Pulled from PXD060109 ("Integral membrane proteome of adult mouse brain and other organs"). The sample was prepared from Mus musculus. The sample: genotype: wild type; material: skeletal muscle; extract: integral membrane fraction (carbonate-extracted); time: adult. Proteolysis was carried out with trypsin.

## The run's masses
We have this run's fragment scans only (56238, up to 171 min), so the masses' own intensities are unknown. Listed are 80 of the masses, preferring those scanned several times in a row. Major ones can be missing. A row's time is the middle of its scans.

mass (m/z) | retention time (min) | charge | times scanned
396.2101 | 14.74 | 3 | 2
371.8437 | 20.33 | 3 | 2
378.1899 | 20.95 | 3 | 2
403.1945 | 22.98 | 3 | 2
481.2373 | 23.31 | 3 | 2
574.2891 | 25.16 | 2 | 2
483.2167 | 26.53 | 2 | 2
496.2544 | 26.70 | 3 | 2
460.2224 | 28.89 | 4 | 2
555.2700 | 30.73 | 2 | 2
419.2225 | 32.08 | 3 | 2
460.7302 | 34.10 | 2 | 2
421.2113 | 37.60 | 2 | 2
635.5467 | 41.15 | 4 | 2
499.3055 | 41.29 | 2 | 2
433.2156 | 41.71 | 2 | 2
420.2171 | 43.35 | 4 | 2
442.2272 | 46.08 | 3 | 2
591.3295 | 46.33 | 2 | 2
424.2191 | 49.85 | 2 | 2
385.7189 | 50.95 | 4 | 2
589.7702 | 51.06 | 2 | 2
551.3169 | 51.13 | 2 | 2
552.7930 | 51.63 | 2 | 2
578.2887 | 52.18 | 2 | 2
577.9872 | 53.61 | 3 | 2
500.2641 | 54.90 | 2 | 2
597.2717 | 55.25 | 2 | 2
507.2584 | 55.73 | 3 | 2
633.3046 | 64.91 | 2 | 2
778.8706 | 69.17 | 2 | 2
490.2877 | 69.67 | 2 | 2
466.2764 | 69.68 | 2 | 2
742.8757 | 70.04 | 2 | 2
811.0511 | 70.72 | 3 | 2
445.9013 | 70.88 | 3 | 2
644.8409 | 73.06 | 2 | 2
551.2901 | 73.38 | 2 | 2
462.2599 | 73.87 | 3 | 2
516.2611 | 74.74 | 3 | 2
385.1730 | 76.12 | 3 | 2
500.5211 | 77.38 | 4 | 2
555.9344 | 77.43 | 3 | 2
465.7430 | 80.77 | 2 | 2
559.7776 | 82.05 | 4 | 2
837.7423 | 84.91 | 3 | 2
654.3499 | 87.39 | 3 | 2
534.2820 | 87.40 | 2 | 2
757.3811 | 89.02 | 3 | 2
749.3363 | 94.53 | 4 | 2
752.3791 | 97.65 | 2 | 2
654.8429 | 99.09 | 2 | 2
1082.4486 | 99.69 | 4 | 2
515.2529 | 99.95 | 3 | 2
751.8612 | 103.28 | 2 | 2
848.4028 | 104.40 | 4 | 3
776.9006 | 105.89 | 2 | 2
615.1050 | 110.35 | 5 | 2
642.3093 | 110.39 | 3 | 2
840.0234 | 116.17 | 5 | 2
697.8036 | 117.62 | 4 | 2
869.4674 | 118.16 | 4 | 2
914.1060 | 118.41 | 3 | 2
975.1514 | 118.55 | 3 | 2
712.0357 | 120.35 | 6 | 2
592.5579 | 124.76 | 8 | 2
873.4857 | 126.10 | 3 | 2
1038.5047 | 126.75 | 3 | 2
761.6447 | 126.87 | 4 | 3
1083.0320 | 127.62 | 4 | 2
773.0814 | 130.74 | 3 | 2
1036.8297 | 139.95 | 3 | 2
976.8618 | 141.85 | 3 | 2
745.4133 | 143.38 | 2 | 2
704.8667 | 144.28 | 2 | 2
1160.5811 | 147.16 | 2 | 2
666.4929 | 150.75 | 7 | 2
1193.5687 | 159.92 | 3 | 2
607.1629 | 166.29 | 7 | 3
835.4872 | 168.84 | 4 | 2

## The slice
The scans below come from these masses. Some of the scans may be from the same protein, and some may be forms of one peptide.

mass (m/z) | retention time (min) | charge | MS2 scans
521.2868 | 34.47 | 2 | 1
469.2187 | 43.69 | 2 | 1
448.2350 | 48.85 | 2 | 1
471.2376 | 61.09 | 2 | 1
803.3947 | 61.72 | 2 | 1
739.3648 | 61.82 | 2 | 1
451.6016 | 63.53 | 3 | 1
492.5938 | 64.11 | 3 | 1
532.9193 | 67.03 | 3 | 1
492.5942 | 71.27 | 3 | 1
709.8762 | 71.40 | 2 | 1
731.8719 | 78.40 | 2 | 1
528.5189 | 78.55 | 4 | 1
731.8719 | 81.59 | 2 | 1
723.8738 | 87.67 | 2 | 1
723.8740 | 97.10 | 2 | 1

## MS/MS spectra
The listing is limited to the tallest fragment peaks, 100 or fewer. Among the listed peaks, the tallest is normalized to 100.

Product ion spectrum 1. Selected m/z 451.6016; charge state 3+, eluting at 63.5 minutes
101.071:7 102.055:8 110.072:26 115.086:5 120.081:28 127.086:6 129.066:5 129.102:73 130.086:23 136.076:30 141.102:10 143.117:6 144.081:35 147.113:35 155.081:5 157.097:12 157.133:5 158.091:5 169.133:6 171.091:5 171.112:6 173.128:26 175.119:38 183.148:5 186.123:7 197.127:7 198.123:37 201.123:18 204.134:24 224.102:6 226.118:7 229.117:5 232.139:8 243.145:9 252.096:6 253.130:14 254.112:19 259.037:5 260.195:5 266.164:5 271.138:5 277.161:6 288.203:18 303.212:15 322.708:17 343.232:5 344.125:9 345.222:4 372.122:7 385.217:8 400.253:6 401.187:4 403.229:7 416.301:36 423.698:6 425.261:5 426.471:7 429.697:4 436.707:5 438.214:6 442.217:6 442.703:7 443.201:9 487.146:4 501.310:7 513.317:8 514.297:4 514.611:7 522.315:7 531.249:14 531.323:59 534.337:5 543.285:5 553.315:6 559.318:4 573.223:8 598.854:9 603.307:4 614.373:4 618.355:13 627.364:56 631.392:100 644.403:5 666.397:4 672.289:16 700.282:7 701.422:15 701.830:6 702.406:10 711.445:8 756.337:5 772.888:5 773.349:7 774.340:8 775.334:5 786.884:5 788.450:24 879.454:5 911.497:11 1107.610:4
Peak assignments: y1 at 147.113; y3 at 343.232; y4 at 400.253; y5 at 501.310; y7 at 711.445; y10^2 at 534.337; y11^2 at 598.854; y12^2 at 627.364; b2 at 157.097; b5 at 543.285; b11 at 1107.610; y1-17 at 130.086; y12-18^2 at 618.355; a2 at 129.102
What it could be: {"VGT[+27.9949]TRVPLTGPVK": "65%", "VGTT[+27.9949]RVPLTGPVK": "20%"}
Same sequence; the site is what is uncertain.
Source protein: Sarcoplasmic/endoplasmic reticulum calcium ATPase 1 (Atp2a1, Q8R429)

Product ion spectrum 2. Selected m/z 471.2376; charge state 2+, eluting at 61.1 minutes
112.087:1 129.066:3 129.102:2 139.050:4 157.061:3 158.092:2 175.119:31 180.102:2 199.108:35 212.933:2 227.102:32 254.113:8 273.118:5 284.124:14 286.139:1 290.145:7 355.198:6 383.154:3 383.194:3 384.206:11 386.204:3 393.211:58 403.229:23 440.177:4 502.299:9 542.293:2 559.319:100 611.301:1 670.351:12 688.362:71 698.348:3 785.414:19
Peak assignments: y1 at 175.119; y2 at 290.145; y3 at 403.229; y4 at 502.299; y5 at 559.319; y6 at 688.362; y7 at 785.414; y7^2 at 393.211; b2 at 157.061; b3 at 254.113; b4 at 383.154; b5 at 440.177; y1-17 at 158.092; y2-17 at 273.118; y3-17 at 386.204; y5-17 at 542.293; y6-18 at 670.351; y7-18^2 at 384.206; b2-18 at 139.050; a2 at 129.066; int. PE-28 at 199.108; int. PE at 227.102; int. PEG at 284.124; int. EGV at 286.139; int. PEGV at 383.194; int. PEGVID at 611.301; imm R-17 at 112.087
What it could be: {"[+27.9949]-GAPEGVIDR": "90%"}
Source protein: Sarcoplasmic/endoplasmic reticulum calcium ATPase 1 (Atp2a1, Q8R429) (or a close relative)

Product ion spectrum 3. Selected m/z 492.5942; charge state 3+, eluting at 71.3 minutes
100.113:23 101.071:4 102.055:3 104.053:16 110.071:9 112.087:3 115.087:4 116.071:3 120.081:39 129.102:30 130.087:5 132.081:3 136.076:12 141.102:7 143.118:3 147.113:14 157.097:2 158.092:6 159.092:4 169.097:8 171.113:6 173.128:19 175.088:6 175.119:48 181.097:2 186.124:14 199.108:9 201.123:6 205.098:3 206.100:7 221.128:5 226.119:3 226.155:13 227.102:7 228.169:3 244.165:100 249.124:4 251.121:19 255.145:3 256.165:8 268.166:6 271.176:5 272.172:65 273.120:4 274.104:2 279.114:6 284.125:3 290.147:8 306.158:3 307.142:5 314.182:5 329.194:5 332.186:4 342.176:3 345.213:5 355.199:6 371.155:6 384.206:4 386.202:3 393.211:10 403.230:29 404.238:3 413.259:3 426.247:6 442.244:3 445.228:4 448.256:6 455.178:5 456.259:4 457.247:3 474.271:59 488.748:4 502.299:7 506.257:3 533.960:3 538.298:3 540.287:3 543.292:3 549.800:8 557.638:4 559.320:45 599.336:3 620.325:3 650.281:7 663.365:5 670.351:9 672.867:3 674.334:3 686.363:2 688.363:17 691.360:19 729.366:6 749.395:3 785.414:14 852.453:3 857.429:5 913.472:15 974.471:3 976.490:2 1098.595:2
Against scan 2, the neutral mass is about 534.30 Da heavier. Shared peaks include scan 2's y1, y2, y3, y4, y5, y6, y7 and y7^2. Shifted by that mass: scan 2's b2 to 691.360 (b6 here), b5 to 974.471 (b9 here).
Peak assignments: y1 at 175.119; y2 at 290.147; y3 at 403.230; y4 at 502.299; y5 at 559.320; y6 at 688.363; y7 at 785.414; y7^2 at 393.211; y9 at 913.472; y10 at 1098.595; y10^2 at 549.800; y11^2 at 599.336; y12^2 at 672.867; b2 at 279.114; b5 at 620.325; b6 at 691.360; b9 at 974.471; y1-17 at 158.092; y2-17 at 273.120; y3-17 at 386.202; y6-18 at 670.351; y7-18^2 at 384.206; b6-17 at 674.334; a2 at 251.121; a6 at 663.365; int. GAP at 226.119; int. PEG at 284.125; int. K[+57.0215]GA at 314.182; imm E at 102.055; imm M at 104.053; imm R-17 at 112.087; imm F at 120.081
What it could be: {"MFVK[+57.0215]GAPEGVIDR": "75%", "something unlisted": "25%"}
Source protein: Sarcoplasmic/endoplasmic reticulum calcium ATPase 1 (Atp2a1, Q8R429) (or a close relative), if the peptide is right

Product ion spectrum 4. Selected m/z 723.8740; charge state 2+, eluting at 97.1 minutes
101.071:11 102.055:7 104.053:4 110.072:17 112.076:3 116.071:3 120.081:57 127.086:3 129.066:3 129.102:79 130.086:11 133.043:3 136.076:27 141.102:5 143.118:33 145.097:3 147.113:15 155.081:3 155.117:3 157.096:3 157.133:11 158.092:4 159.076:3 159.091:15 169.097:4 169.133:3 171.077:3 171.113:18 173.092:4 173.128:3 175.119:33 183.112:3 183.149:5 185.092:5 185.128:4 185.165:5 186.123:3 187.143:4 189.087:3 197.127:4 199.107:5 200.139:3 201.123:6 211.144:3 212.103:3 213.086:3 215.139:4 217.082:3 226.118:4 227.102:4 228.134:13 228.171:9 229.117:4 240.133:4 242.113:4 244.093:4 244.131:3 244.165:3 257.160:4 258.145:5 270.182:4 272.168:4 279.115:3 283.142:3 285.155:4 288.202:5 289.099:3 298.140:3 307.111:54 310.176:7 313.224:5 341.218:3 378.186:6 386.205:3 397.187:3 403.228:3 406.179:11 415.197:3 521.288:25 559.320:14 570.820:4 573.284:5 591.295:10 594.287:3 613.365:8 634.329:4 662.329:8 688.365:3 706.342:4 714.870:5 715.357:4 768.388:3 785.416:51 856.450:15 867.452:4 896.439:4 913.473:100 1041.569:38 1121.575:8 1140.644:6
Against scan 2, this peptide measures about 505.27 Da heavier. Shared peaks include scan 2's y1, y3, y5, y6 and y7. Shifted by that mass: scan 2's b2 to 662.329 (b6 here).
Peak assignments: y1 at 175.119; y3 at 403.228; y5 at 559.320; y6 at 688.365; y7 at 785.416; y8 at 856.450; y9 at 913.473; y10 at 1041.569; y10^2 at 521.288; y11 at 1140.644; y11^2 at 570.820; b2 at 307.111; b3 at 406.179; b5 at 591.295; b6 at 662.329; y1-17 at 158.092; y3-17 at 386.205; y7-17 at 768.388; y9-17 at 896.439; b2-18 at 289.099; b5-18 at 573.284; a2 at 279.115; a3 at 378.186; parent-18^2 at 714.870; parent-17^2 at 715.357; int. GA-28 at 101.071; int. GA at 129.066; int. GV-28 at 129.102; int. AP-28 at 141.102; int. GV at 157.096; int. AP at 169.097; int. KG at 186.123; int. PE-28 at 199.107; int. ID-28 at 201.123; int. GAP at 226.118; int. PE at 227.102; int. VK at 228.171; int. ID at 229.117; int. KGA at 257.160; int. GVI at 270.182; int. APE at 298.140; imm E at 102.055; imm M at 104.053; imm F at 120.081
What it could be: {"[+27.9949]-MFVKGAPEGVIDR": "80%", "something unlisted": "20%"}
Source protein: Sarcoplasmic/endoplasmic reticulum calcium ATPase 1 (Atp2a1, Q8R429) (or a close relative), if the peptide is right

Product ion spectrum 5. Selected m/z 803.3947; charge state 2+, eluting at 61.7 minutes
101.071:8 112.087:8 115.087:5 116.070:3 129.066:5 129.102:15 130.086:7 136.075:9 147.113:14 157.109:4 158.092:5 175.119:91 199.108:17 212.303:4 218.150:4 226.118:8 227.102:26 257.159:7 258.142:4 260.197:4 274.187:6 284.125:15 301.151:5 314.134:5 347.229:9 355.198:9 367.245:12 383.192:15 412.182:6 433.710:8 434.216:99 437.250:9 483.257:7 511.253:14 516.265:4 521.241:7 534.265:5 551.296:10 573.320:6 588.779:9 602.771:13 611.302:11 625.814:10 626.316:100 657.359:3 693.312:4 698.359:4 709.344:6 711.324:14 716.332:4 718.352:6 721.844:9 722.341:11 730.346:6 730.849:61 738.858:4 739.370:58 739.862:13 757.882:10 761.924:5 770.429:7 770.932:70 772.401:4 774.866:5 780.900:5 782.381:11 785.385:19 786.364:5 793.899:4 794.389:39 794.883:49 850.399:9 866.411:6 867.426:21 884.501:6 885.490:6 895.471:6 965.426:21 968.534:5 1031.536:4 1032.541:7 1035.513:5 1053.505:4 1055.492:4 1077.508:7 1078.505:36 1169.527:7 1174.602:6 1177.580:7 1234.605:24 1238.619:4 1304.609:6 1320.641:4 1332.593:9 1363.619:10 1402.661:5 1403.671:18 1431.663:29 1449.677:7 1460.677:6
Peak assignments: y1 at 175.119; y2 at 274.187; y3 at 437.250; y4 at 551.296; y5 at 711.324; y6 at 867.426; y10^2 at 626.316; b2 at 129.066; b3 at 226.118; b5 at 412.182; b6 at 511.253; b8 at 739.370; b9 at 895.471; b10 at 1055.492; b11 at 1169.527; b12 at 1332.593; b13 at 1431.663; b13^2 at 716.332; y1-18 at 157.109; y1-17 at 158.092; y2-17 at 257.159; y4-17 at 534.265; y6-17 at 850.399; y7-17 at 965.426; y8-17 at 1078.505; y9-17 at 1177.580; y10-17 at 1234.605; y12-17 at 1460.677; y12-17^2 at 730.849; a2 at 101.071; a6 at 483.257; a12 at 1304.609; a13 at 1403.671; parent-18^2 at 794.389; parent-17^2 at 794.883; int. PE-28 at 199.108; int. PE at 227.102; int. PEG at 284.125; int. PEGV at 383.192; int. PEGVID at 611.302; imm R-17 at 112.087; imm Y at 136.075
What it could be: {"GAPEGVIDRC[+57.0215]NYVR": "99%"}
Source protein: Sarcoplasmic/endoplasmic reticulum calcium ATPase 1 (Atp2a1, Q8R429)
Likely co-fragmented peptide: LPRPPPPEM[+15.9949]PESLK (2+), giving y1 at 147.113; y2 at 260.197; y3 at 347.229; b3 at 367.245; y5 at 573.320; b8 at 884.501; b9 at 1031.536

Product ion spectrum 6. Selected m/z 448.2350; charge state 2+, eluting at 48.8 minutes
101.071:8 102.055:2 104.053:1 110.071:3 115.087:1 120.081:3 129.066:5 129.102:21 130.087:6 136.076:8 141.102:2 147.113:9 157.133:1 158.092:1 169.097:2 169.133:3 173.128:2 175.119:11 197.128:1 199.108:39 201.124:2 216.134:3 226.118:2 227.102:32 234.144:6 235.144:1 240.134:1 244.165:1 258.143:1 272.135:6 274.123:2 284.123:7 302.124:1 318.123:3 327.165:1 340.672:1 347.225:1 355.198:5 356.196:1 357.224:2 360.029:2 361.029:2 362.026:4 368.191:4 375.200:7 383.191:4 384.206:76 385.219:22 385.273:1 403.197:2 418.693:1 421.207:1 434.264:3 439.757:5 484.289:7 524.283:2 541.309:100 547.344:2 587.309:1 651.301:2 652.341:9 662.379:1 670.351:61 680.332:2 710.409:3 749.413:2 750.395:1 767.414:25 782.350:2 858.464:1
Relative to scan 5, this peptide measures about 710.32 Da lighter. The peaks in common include that scan's b2, b3 and y1.
Peak assignments: y1 at 175.119; y2 at 272.135; y3 at 385.219; y4 at 484.289; y5 at 541.309; y6 at 670.351; y7^2 at 384.206; b2 at 129.066; b3 at 226.118; y1-17 at 158.092; y3-17 at 368.191; y5-17 at 524.283; y6-18 at 652.341; y6-17^2 at 327.165; y7-18^2 at 375.200; a2 at 101.071; int. AP-28 at 141.102; int. AP at 169.097; int. PE-28 at 199.108; int. PE at 227.102; int. PEG at 284.123; int. PEGV at 383.191; imm E at 102.055
What it could be: {"GAPEGVID[-18.0106]R": "90%"}
Source protein: Sarcoplasmic/endoplasmic reticulum calcium ATPase 1 (Atp2a1, Q8R429) (or a close relative)

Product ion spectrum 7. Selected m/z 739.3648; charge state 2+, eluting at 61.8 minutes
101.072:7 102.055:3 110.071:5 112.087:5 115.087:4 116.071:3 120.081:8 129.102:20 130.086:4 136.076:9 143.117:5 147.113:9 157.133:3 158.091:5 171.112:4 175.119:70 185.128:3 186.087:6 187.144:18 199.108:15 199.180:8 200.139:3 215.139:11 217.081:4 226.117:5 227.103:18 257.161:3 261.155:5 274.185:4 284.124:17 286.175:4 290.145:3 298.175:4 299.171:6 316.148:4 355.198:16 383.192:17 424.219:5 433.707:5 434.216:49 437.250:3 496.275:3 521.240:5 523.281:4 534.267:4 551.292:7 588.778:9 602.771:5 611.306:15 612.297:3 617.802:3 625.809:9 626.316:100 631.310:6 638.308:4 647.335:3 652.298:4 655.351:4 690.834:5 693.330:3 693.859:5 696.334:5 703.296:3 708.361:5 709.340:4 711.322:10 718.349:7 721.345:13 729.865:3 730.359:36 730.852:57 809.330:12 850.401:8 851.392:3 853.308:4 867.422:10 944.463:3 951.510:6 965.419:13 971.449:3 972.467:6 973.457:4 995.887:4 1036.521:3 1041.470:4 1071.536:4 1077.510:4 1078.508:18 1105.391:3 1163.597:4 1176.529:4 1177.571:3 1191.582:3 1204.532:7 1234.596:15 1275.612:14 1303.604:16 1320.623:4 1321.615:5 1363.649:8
Against scan 5, this peptide measures about 128.06 Da lighter. The peaks in common include scan 5's y1, y2, y3, y4, y5, y6 and y10^2. Moved by the same mass: scan 5's b5 to 284.124 (b3 here), b6 to 383.192 (b4 here), b8 to 611.306 (b6 here), b11 to 1041.470 (b9 here), b12 to 1204.532 (b10 here).
Peak assignments: y1 at 175.119; y2 at 274.185; y3 at 437.250; y4 at 551.292; y5 at 711.322; y6 at 867.422; y6^2 at 434.216; y10^2 at 626.316; y11^2 at 690.834; b2 at 227.103; b3 at 284.124; b4 at 383.192; b5 at 496.275; b6 at 611.306; b9 at 1041.470; b9^2 at 521.240; b10 at 1204.532; b10^2 at 602.771; b11 at 1303.604; b11^2 at 652.298; y1-17 at 158.091; y2-17 at 257.161; y4-17 at 534.267; y6-17 at 850.401; y7-17 at 965.419; y8-18 at 1077.510; y8-17 at 1078.508; y9-17 at 1177.571; y10-17 at 1234.596; y10-17^2 at 617.802; y11-17 at 1363.649; a2 at 199.108; a4 at 355.198; a11 at 1275.612; parent-18^2 at 730.359; parent-17^2 at 730.852; imm E at 102.055; imm R-17 at 112.087; imm Y at 136.076
What it could be: {"PEGVIDRC[+57.0215]NYVR": "99%"}
Source protein: Sarcoplasmic/endoplasmic reticulum calcium ATPase 1 (Atp2a1, Q8R429)

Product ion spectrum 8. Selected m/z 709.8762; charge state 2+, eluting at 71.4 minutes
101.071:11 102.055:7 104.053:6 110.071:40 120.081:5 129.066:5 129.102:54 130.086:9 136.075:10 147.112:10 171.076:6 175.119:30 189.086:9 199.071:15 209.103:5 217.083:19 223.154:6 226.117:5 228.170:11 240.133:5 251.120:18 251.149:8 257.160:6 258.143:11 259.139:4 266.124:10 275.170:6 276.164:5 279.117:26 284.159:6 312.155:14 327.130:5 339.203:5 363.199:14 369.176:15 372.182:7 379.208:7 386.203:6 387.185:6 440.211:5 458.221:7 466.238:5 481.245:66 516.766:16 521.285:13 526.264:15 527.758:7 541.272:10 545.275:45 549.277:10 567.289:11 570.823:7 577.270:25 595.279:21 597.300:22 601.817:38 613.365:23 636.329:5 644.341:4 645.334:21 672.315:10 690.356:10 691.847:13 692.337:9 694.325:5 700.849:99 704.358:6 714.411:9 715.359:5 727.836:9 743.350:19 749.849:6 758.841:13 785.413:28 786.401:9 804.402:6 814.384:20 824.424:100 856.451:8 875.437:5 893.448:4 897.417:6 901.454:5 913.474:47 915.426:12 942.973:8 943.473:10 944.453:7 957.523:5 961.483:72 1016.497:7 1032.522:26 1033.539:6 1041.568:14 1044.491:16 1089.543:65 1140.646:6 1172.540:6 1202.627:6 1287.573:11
Peak assignments: y1 at 175.119; y7 at 785.413; y8 at 856.451; y9 at 913.474; y10 at 1041.568; y10^2 at 521.285; y11 at 1140.646; y11^2 at 570.823; b2 at 279.117; y3-17 at 386.203; a2 at 251.120; imm E at 102.055; imm M at 104.053; imm F at 120.081
What it could be: {"MFVKGAPEGVIDR": "90%"}
Source protein: Sarcoplasmic/endoplasmic reticulum calcium ATPase 1 (Atp2a1, Q8R429) (or a close relative)

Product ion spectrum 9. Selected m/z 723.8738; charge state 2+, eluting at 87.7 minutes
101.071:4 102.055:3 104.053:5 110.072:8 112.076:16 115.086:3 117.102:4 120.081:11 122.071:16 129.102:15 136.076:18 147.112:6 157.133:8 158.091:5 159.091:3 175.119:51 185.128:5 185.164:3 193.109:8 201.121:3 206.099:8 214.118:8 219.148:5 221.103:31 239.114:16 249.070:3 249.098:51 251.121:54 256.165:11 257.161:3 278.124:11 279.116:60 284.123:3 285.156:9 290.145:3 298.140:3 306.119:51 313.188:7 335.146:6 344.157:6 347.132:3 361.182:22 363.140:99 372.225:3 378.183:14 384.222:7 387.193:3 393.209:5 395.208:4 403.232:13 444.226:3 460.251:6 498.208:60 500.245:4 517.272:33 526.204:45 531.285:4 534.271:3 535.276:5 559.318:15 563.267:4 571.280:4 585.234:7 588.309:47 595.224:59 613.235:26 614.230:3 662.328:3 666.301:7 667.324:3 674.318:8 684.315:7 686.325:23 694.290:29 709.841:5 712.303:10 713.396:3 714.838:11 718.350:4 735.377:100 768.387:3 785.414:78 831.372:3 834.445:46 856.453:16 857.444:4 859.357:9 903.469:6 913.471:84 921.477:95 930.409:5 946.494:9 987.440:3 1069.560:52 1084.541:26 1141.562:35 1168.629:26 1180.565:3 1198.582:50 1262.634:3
Compared with scan 8, the neutral mass is about 28.00 Da heavier. Shared peaks include scan 8's b2, y1, y7, y8 and y9. Shifted by that mass: that scan's y10 to 1069.560, y11 to 1168.629.
Peak assignments: y1 at 175.119; y2 at 290.145; y3 at 403.232; y5 at 559.318; y7 at 785.414; y7^2 at 393.209; y8 at 856.453; y9 at 913.471; y10 at 1069.560; y11 at 1168.629; b2 at 279.116; b3 at 378.183; b4 at 534.271; b6 at 662.328; y1-17 at 158.091; y7-17 at 768.387; a2 at 251.121; int. PEG at 284.123; int. K[+27.9949]GA at 285.156; int. APE at 298.140; int. VK[+27.9949]G at 313.188; int. VK[+27.9949]GA at 384.222; int. FVK[+27.9949]G at 460.251; imm E at 102.055; imm M at 104.053; imm F at 120.081
What it could be: {"MFVK[+27.9949]GAPEGVIDR": "90%"}
Source protein: Sarcoplasmic/endoplasmic reticulum calcium ATPase 1 (Atp2a1, Q8R429) (or a close relative)

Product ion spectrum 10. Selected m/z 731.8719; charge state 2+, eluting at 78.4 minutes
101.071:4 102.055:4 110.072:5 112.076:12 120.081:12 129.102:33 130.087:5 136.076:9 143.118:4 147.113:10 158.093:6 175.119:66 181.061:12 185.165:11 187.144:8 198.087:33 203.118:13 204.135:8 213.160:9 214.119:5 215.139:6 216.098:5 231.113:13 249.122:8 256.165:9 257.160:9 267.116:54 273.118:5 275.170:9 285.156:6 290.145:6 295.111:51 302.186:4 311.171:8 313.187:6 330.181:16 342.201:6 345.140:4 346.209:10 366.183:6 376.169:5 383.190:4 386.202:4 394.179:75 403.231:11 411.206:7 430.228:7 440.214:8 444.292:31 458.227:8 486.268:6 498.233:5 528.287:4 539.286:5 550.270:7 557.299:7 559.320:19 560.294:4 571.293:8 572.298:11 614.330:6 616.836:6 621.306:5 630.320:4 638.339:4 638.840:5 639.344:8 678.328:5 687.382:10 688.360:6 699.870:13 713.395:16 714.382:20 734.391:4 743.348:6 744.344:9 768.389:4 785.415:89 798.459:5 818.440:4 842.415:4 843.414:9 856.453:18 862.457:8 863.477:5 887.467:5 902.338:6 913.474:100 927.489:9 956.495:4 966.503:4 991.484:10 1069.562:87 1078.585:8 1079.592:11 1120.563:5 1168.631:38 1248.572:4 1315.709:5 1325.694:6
Relative to scan 9, this peptide measures about 16.00 Da heavier. Recurring here: that scan's y2, y3, y5, y7, y8, y9, y10 and y11. Shifted by that mass: that scan's b2 to 295.111, b3 to 394.179, b4 to 550.270, b6 to 678.328.
Peak assignments: y1 at 175.119; y2 at 290.145; y3 at 403.231; y5 at 559.320; y6 at 688.360; y7 at 785.415; y8 at 856.453; y9 at 913.474; y10 at 1069.562; y11 at 1168.631; y12 at 1315.709; b2 at 295.111; b3 at 394.179; b4 at 550.270; b6 at 678.328; y1-17 at 158.093; y2-17 at 273.118; y3-17 at 386.202; y7-17 at 768.389; b2-64 at 231.113; b3-64 at 330.181; b3-18 at 376.169; b4-64 at 486.268; b6-64 at 614.330; a2 at 267.116; a3 at 366.183; parent-64^2 at 699.870; int. VI-28 at 185.165; int. VI at 213.160; int. K[+27.9949]G at 214.119; int. VK[+27.9949] at 256.165; int. K[+27.9949]GA at 285.156; int. VK[+27.9949]G at 313.187; int. PEGV at 383.190; imm E at 102.055; imm F at 120.081
What it could be: {"M[+15.9949]FVK[+27.9949]GAPEGVIDR": "90%"}
Source protein: Sarcoplasmic/endoplasmic reticulum calcium ATPase 1 (Atp2a1, Q8R429) (or a close relative)

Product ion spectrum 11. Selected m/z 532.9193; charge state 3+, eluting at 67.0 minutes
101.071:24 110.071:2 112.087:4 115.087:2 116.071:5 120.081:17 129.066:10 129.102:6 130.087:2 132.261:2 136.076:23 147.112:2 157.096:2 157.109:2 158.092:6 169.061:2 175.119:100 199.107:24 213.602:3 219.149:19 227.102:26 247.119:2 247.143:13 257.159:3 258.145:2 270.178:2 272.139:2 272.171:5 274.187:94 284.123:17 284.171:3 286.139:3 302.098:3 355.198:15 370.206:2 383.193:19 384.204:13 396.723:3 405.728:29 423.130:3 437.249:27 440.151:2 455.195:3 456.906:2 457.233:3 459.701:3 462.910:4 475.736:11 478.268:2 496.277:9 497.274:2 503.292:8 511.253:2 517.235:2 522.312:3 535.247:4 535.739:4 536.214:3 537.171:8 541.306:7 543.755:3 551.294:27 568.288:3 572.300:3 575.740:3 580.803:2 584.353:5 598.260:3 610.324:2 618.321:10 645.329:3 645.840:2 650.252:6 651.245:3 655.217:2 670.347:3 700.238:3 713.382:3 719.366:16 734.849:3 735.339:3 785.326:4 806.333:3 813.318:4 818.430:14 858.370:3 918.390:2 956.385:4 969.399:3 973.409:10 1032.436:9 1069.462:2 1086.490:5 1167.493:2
Relative to scan 5, the neutral mass is about 9.04 Da lighter. Shared peaks include that scan's b2, b6, y1, y2, y3 and y4.
Peak assignments: y1 at 175.119; y2 at 274.187; y3 at 437.249; y4 at 551.294; y7 at 973.409; y8 at 1086.490; y8^2 at 543.755; y12^2 at 734.849; b2 at 129.066; b6 at 511.253; y1-18 at 157.109; y1-17 at 158.092; y2-17 at 257.159; y7-17 at 956.385; y8-17 at 1069.462; y8-17^2 at 535.247; a2 at 101.071; int. GV-28 at 129.102; int. GV at 157.096; int. PE-28 at 199.107; int. PE at 227.102; int. PEG at 284.123; int. EGV at 286.139; int. PEGV at 383.193; int. DRC[+47.9847] at 423.130; int. PEGVI at 496.277; int. IDRC[+47.9847] at 536.214; int. DRC[+47.9847]N at 537.171; imm R-17 at 112.087; imm Y at 136.076
What it could be: {"GAPEGVIDRC[+47.9847]NYVR": "85%", "something unlisted": "15%"}
Source protein: Sarcoplasmic/endoplasmic reticulum calcium ATPase 1 (Atp2a1, Q8R429)

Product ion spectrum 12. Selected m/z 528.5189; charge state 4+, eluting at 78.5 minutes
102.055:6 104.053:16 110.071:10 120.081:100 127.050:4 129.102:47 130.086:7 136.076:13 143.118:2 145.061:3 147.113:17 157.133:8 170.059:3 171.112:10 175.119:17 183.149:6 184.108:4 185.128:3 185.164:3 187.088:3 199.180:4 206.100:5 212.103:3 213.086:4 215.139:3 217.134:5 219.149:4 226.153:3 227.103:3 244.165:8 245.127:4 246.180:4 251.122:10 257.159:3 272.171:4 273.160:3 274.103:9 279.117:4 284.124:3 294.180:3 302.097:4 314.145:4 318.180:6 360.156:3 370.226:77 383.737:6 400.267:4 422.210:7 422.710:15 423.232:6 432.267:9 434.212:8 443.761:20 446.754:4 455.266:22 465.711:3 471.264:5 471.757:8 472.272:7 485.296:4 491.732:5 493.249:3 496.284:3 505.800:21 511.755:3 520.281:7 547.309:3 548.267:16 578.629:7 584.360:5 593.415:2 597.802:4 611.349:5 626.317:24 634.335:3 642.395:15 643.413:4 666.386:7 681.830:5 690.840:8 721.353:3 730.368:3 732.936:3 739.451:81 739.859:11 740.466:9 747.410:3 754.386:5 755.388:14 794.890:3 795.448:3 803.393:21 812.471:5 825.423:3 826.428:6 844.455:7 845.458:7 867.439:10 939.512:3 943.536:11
Against scan 5, this peptide measures about 505.27 Da heavier. Recurring here: that scan's y1, y6 and y10^2. Moved by the same mass: that scan's b2 to 634.335 (b6 here).
Peak assignments: y1 at 175.119; y6 at 867.439; y6^2 at 434.212; y7^2 at 491.732; y8^2 at 548.267; y9^2 at 597.802; y10^2 at 626.317; y11^2 at 690.840; y12^3 at 493.249; y14^2 at 803.393; y15^3 at 578.629; b2 at 279.117; b6 at 634.335; y2-17 at 257.159; y11-18^2 at 681.830; y12-18^2 at 730.368; y14-17^2 at 794.890; b4-17^2 at 245.127; b8-17^2 at 422.210; a2 at 251.122; int. PEG at 284.124; imm E at 102.055; imm M at 104.053; imm F at 120.081; imm Y at 136.076
What it could be: {"MFVKGAPEGVIDRC[+57.0215]NYVR": "99%"}
Source protein: Sarcoplasmic/endoplasmic reticulum calcium ATPase 1 (Atp2a1, Q8R429)

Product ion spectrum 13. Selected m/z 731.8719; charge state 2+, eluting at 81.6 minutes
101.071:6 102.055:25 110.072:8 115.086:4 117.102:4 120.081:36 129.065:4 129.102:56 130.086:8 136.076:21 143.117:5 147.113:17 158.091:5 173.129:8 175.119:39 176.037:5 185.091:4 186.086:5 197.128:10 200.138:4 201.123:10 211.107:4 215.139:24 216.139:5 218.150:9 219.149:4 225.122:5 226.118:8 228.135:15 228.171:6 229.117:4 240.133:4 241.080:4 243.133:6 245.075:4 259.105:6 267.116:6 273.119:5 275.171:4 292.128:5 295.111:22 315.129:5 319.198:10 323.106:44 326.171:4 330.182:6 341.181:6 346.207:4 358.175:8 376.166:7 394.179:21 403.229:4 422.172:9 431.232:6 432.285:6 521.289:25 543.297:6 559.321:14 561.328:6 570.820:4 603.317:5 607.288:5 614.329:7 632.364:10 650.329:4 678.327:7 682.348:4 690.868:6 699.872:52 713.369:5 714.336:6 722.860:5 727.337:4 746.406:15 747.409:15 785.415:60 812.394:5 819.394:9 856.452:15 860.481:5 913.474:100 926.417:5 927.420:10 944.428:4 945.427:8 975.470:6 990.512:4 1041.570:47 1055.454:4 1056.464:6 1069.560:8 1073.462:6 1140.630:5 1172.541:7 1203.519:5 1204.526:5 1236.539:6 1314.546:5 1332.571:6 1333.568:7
The same precursor as scan 10, but 3 min later. A modification may sit on another residue here, which would move the fragments between the two sites. The peaks in common include that scan's b6, y1, y3, y5, y7, y8 and y9.
Peak assignments: y1 at 175.119; y3 at 403.229; y5 at 559.321; y7 at 785.415; y8 at 856.452; y9 at 913.474; y10 at 1041.570; y10^2 at 521.289; y11 at 1140.630; y11^2 at 570.820; b1 at 176.037; b2 at 323.106; b3 at 422.172; b5 at 607.288; b6 at 678.327; y1-17 at 158.091; y2-17 at 273.119; b2-64 at 259.105; b3-64 at 358.175; b6-64 at 614.329; b9-17 at 944.428; a2 at 295.111; a3 at 394.179; a6 at 650.329; parent-64^2 at 699.872; parent-18^2 at 722.860; int. GA-28 at 101.071; int. GA at 129.065; int. ID-28 at 201.123; int. GAP at 226.118; int. VK at 228.171; int. ID at 229.117; imm E at 102.055; imm F at 120.081
What it could be: {"[+27.9949]-M[+15.9949]FVKGAPEGVIDR": "85%", "something unlisted": "15%"}
Source protein: Sarcoplasmic/endoplasmic reticulum calcium ATPase 1 (Atp2a1, Q8R429) (or a close relative)

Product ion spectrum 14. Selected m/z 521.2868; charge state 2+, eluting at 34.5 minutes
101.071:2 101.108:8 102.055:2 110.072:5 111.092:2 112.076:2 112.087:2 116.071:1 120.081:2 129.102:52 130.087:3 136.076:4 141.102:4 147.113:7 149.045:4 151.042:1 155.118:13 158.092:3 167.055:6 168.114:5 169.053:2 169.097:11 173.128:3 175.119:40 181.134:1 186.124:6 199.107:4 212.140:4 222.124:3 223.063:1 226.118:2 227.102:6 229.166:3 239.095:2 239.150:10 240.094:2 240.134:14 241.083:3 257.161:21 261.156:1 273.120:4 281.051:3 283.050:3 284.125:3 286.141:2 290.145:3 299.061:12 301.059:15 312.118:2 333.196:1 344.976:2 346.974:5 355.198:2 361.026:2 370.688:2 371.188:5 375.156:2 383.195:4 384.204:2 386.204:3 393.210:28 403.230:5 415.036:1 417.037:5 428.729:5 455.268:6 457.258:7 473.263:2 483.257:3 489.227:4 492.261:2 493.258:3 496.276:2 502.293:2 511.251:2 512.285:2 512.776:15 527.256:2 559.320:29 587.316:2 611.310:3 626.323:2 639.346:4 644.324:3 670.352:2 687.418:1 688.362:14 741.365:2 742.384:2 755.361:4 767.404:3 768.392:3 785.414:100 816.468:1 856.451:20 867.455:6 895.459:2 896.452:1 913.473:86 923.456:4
Against scan 8, this peptide measures about 377.18 Da lighter. The peaks in common include scan 8's y1, y7, y8 and y9.
Peak assignments: y1 at 175.119; y2 at 290.145; y3 at 403.230; y4 at 502.293; y5 at 559.320; y6 at 688.362; y7 at 785.414; y7^2 at 393.210; y8 at 856.451; y8^2 at 428.729; y9 at 913.473; b2 at 186.124; b3 at 257.161; b5 at 483.257; b7 at 639.346; b9 at 867.455; y1-17 at 158.092; y2-17 at 273.120; y3-17 at 386.204; y6-18 at 670.352; y7-18 at 767.404; y7-17 at 768.392; y7-18^2 at 384.204; y9-18 at 895.459; y9-17 at 896.452; b2-18 at 168.114; b2-17 at 169.097; b3-18 at 239.150; b3-17 at 240.134; a1 at 101.108; a3 at 229.166; parent-18^2 at 512.285; parent-17^2 at 512.776; int. PE-28 at 199.107; int. GAP at 226.118; int. PE at 227.102; int. PEG at 284.125; int. EGV at 286.141; int. PEGV at 383.195; int. PEGVI at 496.276; imm E at 102.055; imm R-17 at 112.087
What it could be: {"KGAPEGVIDR": "99%"}
Source protein: Sarcoplasmic/endoplasmic reticulum calcium ATPase 1 (Atp2a1, Q8R429) (or a close relative)

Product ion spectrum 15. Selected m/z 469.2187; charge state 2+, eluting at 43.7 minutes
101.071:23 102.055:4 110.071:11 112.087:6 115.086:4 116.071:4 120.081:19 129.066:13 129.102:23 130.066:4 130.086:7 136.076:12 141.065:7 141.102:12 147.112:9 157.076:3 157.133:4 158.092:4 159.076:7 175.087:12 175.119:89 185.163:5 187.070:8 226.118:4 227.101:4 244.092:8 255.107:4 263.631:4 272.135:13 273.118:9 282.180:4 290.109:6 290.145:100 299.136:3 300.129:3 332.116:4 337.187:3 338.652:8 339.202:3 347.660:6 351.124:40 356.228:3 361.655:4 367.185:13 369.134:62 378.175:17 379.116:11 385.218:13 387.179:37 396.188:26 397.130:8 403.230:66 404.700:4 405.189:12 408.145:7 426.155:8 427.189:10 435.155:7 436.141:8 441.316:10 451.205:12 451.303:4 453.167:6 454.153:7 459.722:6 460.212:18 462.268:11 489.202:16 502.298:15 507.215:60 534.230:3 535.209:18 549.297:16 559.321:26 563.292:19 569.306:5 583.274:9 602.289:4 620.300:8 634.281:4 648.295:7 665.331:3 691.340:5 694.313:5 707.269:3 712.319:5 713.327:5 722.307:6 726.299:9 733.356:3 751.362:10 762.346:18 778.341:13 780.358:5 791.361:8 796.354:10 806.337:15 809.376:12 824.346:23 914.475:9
Against scan 2, the neutral mass is about 4.04 Da lighter. Recurring here: scan 2's y1, y2, y3, y4 and y5. Moved by the same mass: that scan's b4 to 379.116, b5 to 436.141.
Peak assignments: y1 at 175.119; y2 at 290.145; y3 at 403.230; y4 at 502.298; y5 at 559.321; y6 at 712.319; y7 at 809.376; y7^2 at 405.189; b2 at 129.066; b3 at 226.118; b4 at 379.116; b5 at 436.141; b6 at 535.209; b7 at 648.295; y1-17 at 158.092; y2-18 at 272.135; y2-17 at 273.118; y3-18 at 385.218; y6-18 at 694.313; y6-18^2 at 347.660; y7-18 at 791.361; y7-18^2 at 396.188; a2 at 101.071; a4 at 351.124; a5 at 408.145; a6 at 507.215; a7 at 620.300; parent-18^2 at 460.212; imm R-17 at 112.087
What it could be: {"GAPEGVIDR + an aluminium ion in place of three protons (+23.958 Da) (site open)": "90%"}
Source protein: Sarcoplasmic/endoplasmic reticulum calcium ATPase 1 (Atp2a1, Q8R429) (or a close relative)

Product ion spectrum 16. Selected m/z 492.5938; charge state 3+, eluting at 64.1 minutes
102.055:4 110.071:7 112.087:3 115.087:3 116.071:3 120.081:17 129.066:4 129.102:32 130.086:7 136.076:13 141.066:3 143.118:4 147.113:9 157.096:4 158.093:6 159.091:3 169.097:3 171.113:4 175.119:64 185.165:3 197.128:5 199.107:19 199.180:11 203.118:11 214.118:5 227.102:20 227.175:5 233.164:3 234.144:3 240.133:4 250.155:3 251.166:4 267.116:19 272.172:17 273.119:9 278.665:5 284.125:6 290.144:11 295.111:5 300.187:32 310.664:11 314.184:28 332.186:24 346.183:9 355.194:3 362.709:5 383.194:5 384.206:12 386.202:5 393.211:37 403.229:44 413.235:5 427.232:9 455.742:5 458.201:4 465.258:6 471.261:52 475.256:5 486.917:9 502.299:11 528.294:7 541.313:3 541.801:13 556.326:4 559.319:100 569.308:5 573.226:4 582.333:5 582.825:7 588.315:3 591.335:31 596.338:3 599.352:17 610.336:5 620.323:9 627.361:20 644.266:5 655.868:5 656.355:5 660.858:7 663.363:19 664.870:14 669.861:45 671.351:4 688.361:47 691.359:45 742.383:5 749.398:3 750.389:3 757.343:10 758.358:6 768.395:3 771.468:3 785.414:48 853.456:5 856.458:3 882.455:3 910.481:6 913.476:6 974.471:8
Relative to scan 8, this peptide measures about 57.02 Da heavier. Shared peaks include scan 8's y1, y7, y8 and y9.
Peak assignments: y1 at 175.119; y2 at 290.144; y3 at 403.229; y4 at 502.299; y5 at 559.319; y6 at 688.361; y7 at 785.414; y7^2 at 393.211; y8 at 856.458; y9 at 913.476; b5 at 620.323; b5^2 at 310.664; b6 at 691.359; b6^2 at 346.183; b9 at 974.471; y1-17 at 158.093; y2-17 at 273.119; y3-17 at 386.202; y5-18 at 541.313; y7-17 at 768.395; y7-18^2 at 384.206; a6 at 663.363; parent-17^3 at 486.917; int. GA at 129.066; int. GV-28 at 129.102; int. GV at 157.096; int. AP at 169.097; int. PE-28 at 199.107; int. PE at 227.102; int. PEG at 284.125; int. K[+57.0215]GA at 314.184; int. PEGV at 383.194; imm E at 102.055; imm R-17 at 112.087; imm F at 120.081
What it could be: {"MFVK[+57.0215]GAPEGVIDR": "50%", "[+57.0215]-MFVKGAPEGVIDR": "10%", "M[+57.0215]FVKGAPEGVIDR": "10%", "something unlisted": "30%"}
Same sequence; the site is what is uncertain.
Source protein: Sarcoplasmic/endoplasmic reticulum calcium ATPase 1 (Atp2a1, Q8R429) (or a close relative), if the peptide is right

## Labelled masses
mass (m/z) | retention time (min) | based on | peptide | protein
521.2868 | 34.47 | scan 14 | KGAPEGVIDR | Atp2a1 (or a close relative)
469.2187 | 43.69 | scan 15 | GAPEGVIDR plus an aluminium ion in place of three protons (+23.958 Da), site not determined | Atp2a1 (or a close relative)
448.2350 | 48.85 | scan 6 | GAPEGVID[-18.0106]R | Atp2a1 (or a close relative)
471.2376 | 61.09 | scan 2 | [+27.9949]-GAPEGVIDR | Atp2a1 (or a close relative)
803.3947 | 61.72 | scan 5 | GAPEGVIDRC[+57.0215]NYVR | Atp2a1
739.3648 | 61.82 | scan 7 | PEGVIDRC[+57.0215]NYVR | Atp2a1
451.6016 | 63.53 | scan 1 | VGT[+27.9949]TRVPLTGPVK (site uncertain) | Atp2a1
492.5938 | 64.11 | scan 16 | MFVK[+57.0215]GAPEGVIDR (uncertain) | Atp2a1 (or a close relative), if the peptide is right
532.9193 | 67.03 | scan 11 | GAPEGVIDRC[+47.9847]NYVR | Atp2a1
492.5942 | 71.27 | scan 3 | MFVK[+57.0215]GAPEGVIDR (uncertain) | Atp2a1 (or a close relative), if the peptide is right
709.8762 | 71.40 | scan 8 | MFVKGAPEGVIDR | Atp2a1 (or a close relative)
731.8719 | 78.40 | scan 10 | M[+15.9949]FVK[+27.9949]GAPEGVIDR | Atp2a1 (or a close relative)
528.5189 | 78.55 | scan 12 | MFVKGAPEGVIDRC[+57.0215]NYVR | Atp2a1
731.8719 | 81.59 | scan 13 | [+27.9949]-M[+15.9949]FVKGAPEGVIDR | Atp2a1 (or a close relative)
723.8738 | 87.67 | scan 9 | MFVK[+27.9949]GAPEGVIDR | Atp2a1 (or a close relative)
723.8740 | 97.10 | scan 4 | [+27.9949]-MFVKGAPEGVIDR (uncertain) | Atp2a1 (or a close relative), if the peptide is right

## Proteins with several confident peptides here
- Scans 1, 2, 5, 6, 7, 8, 9, 10, 11, 12, 13, 14 and 15: 7 peptides of Sarcoplasmic/endoplasmic reticulum calcium ATPase 1 (Atp2a1, Q8R429). These scans cover residues 512-542 of its 994 residues. 3 of the peptides could also come from a close relative. Scans 3, 4 and 16 may belong here too.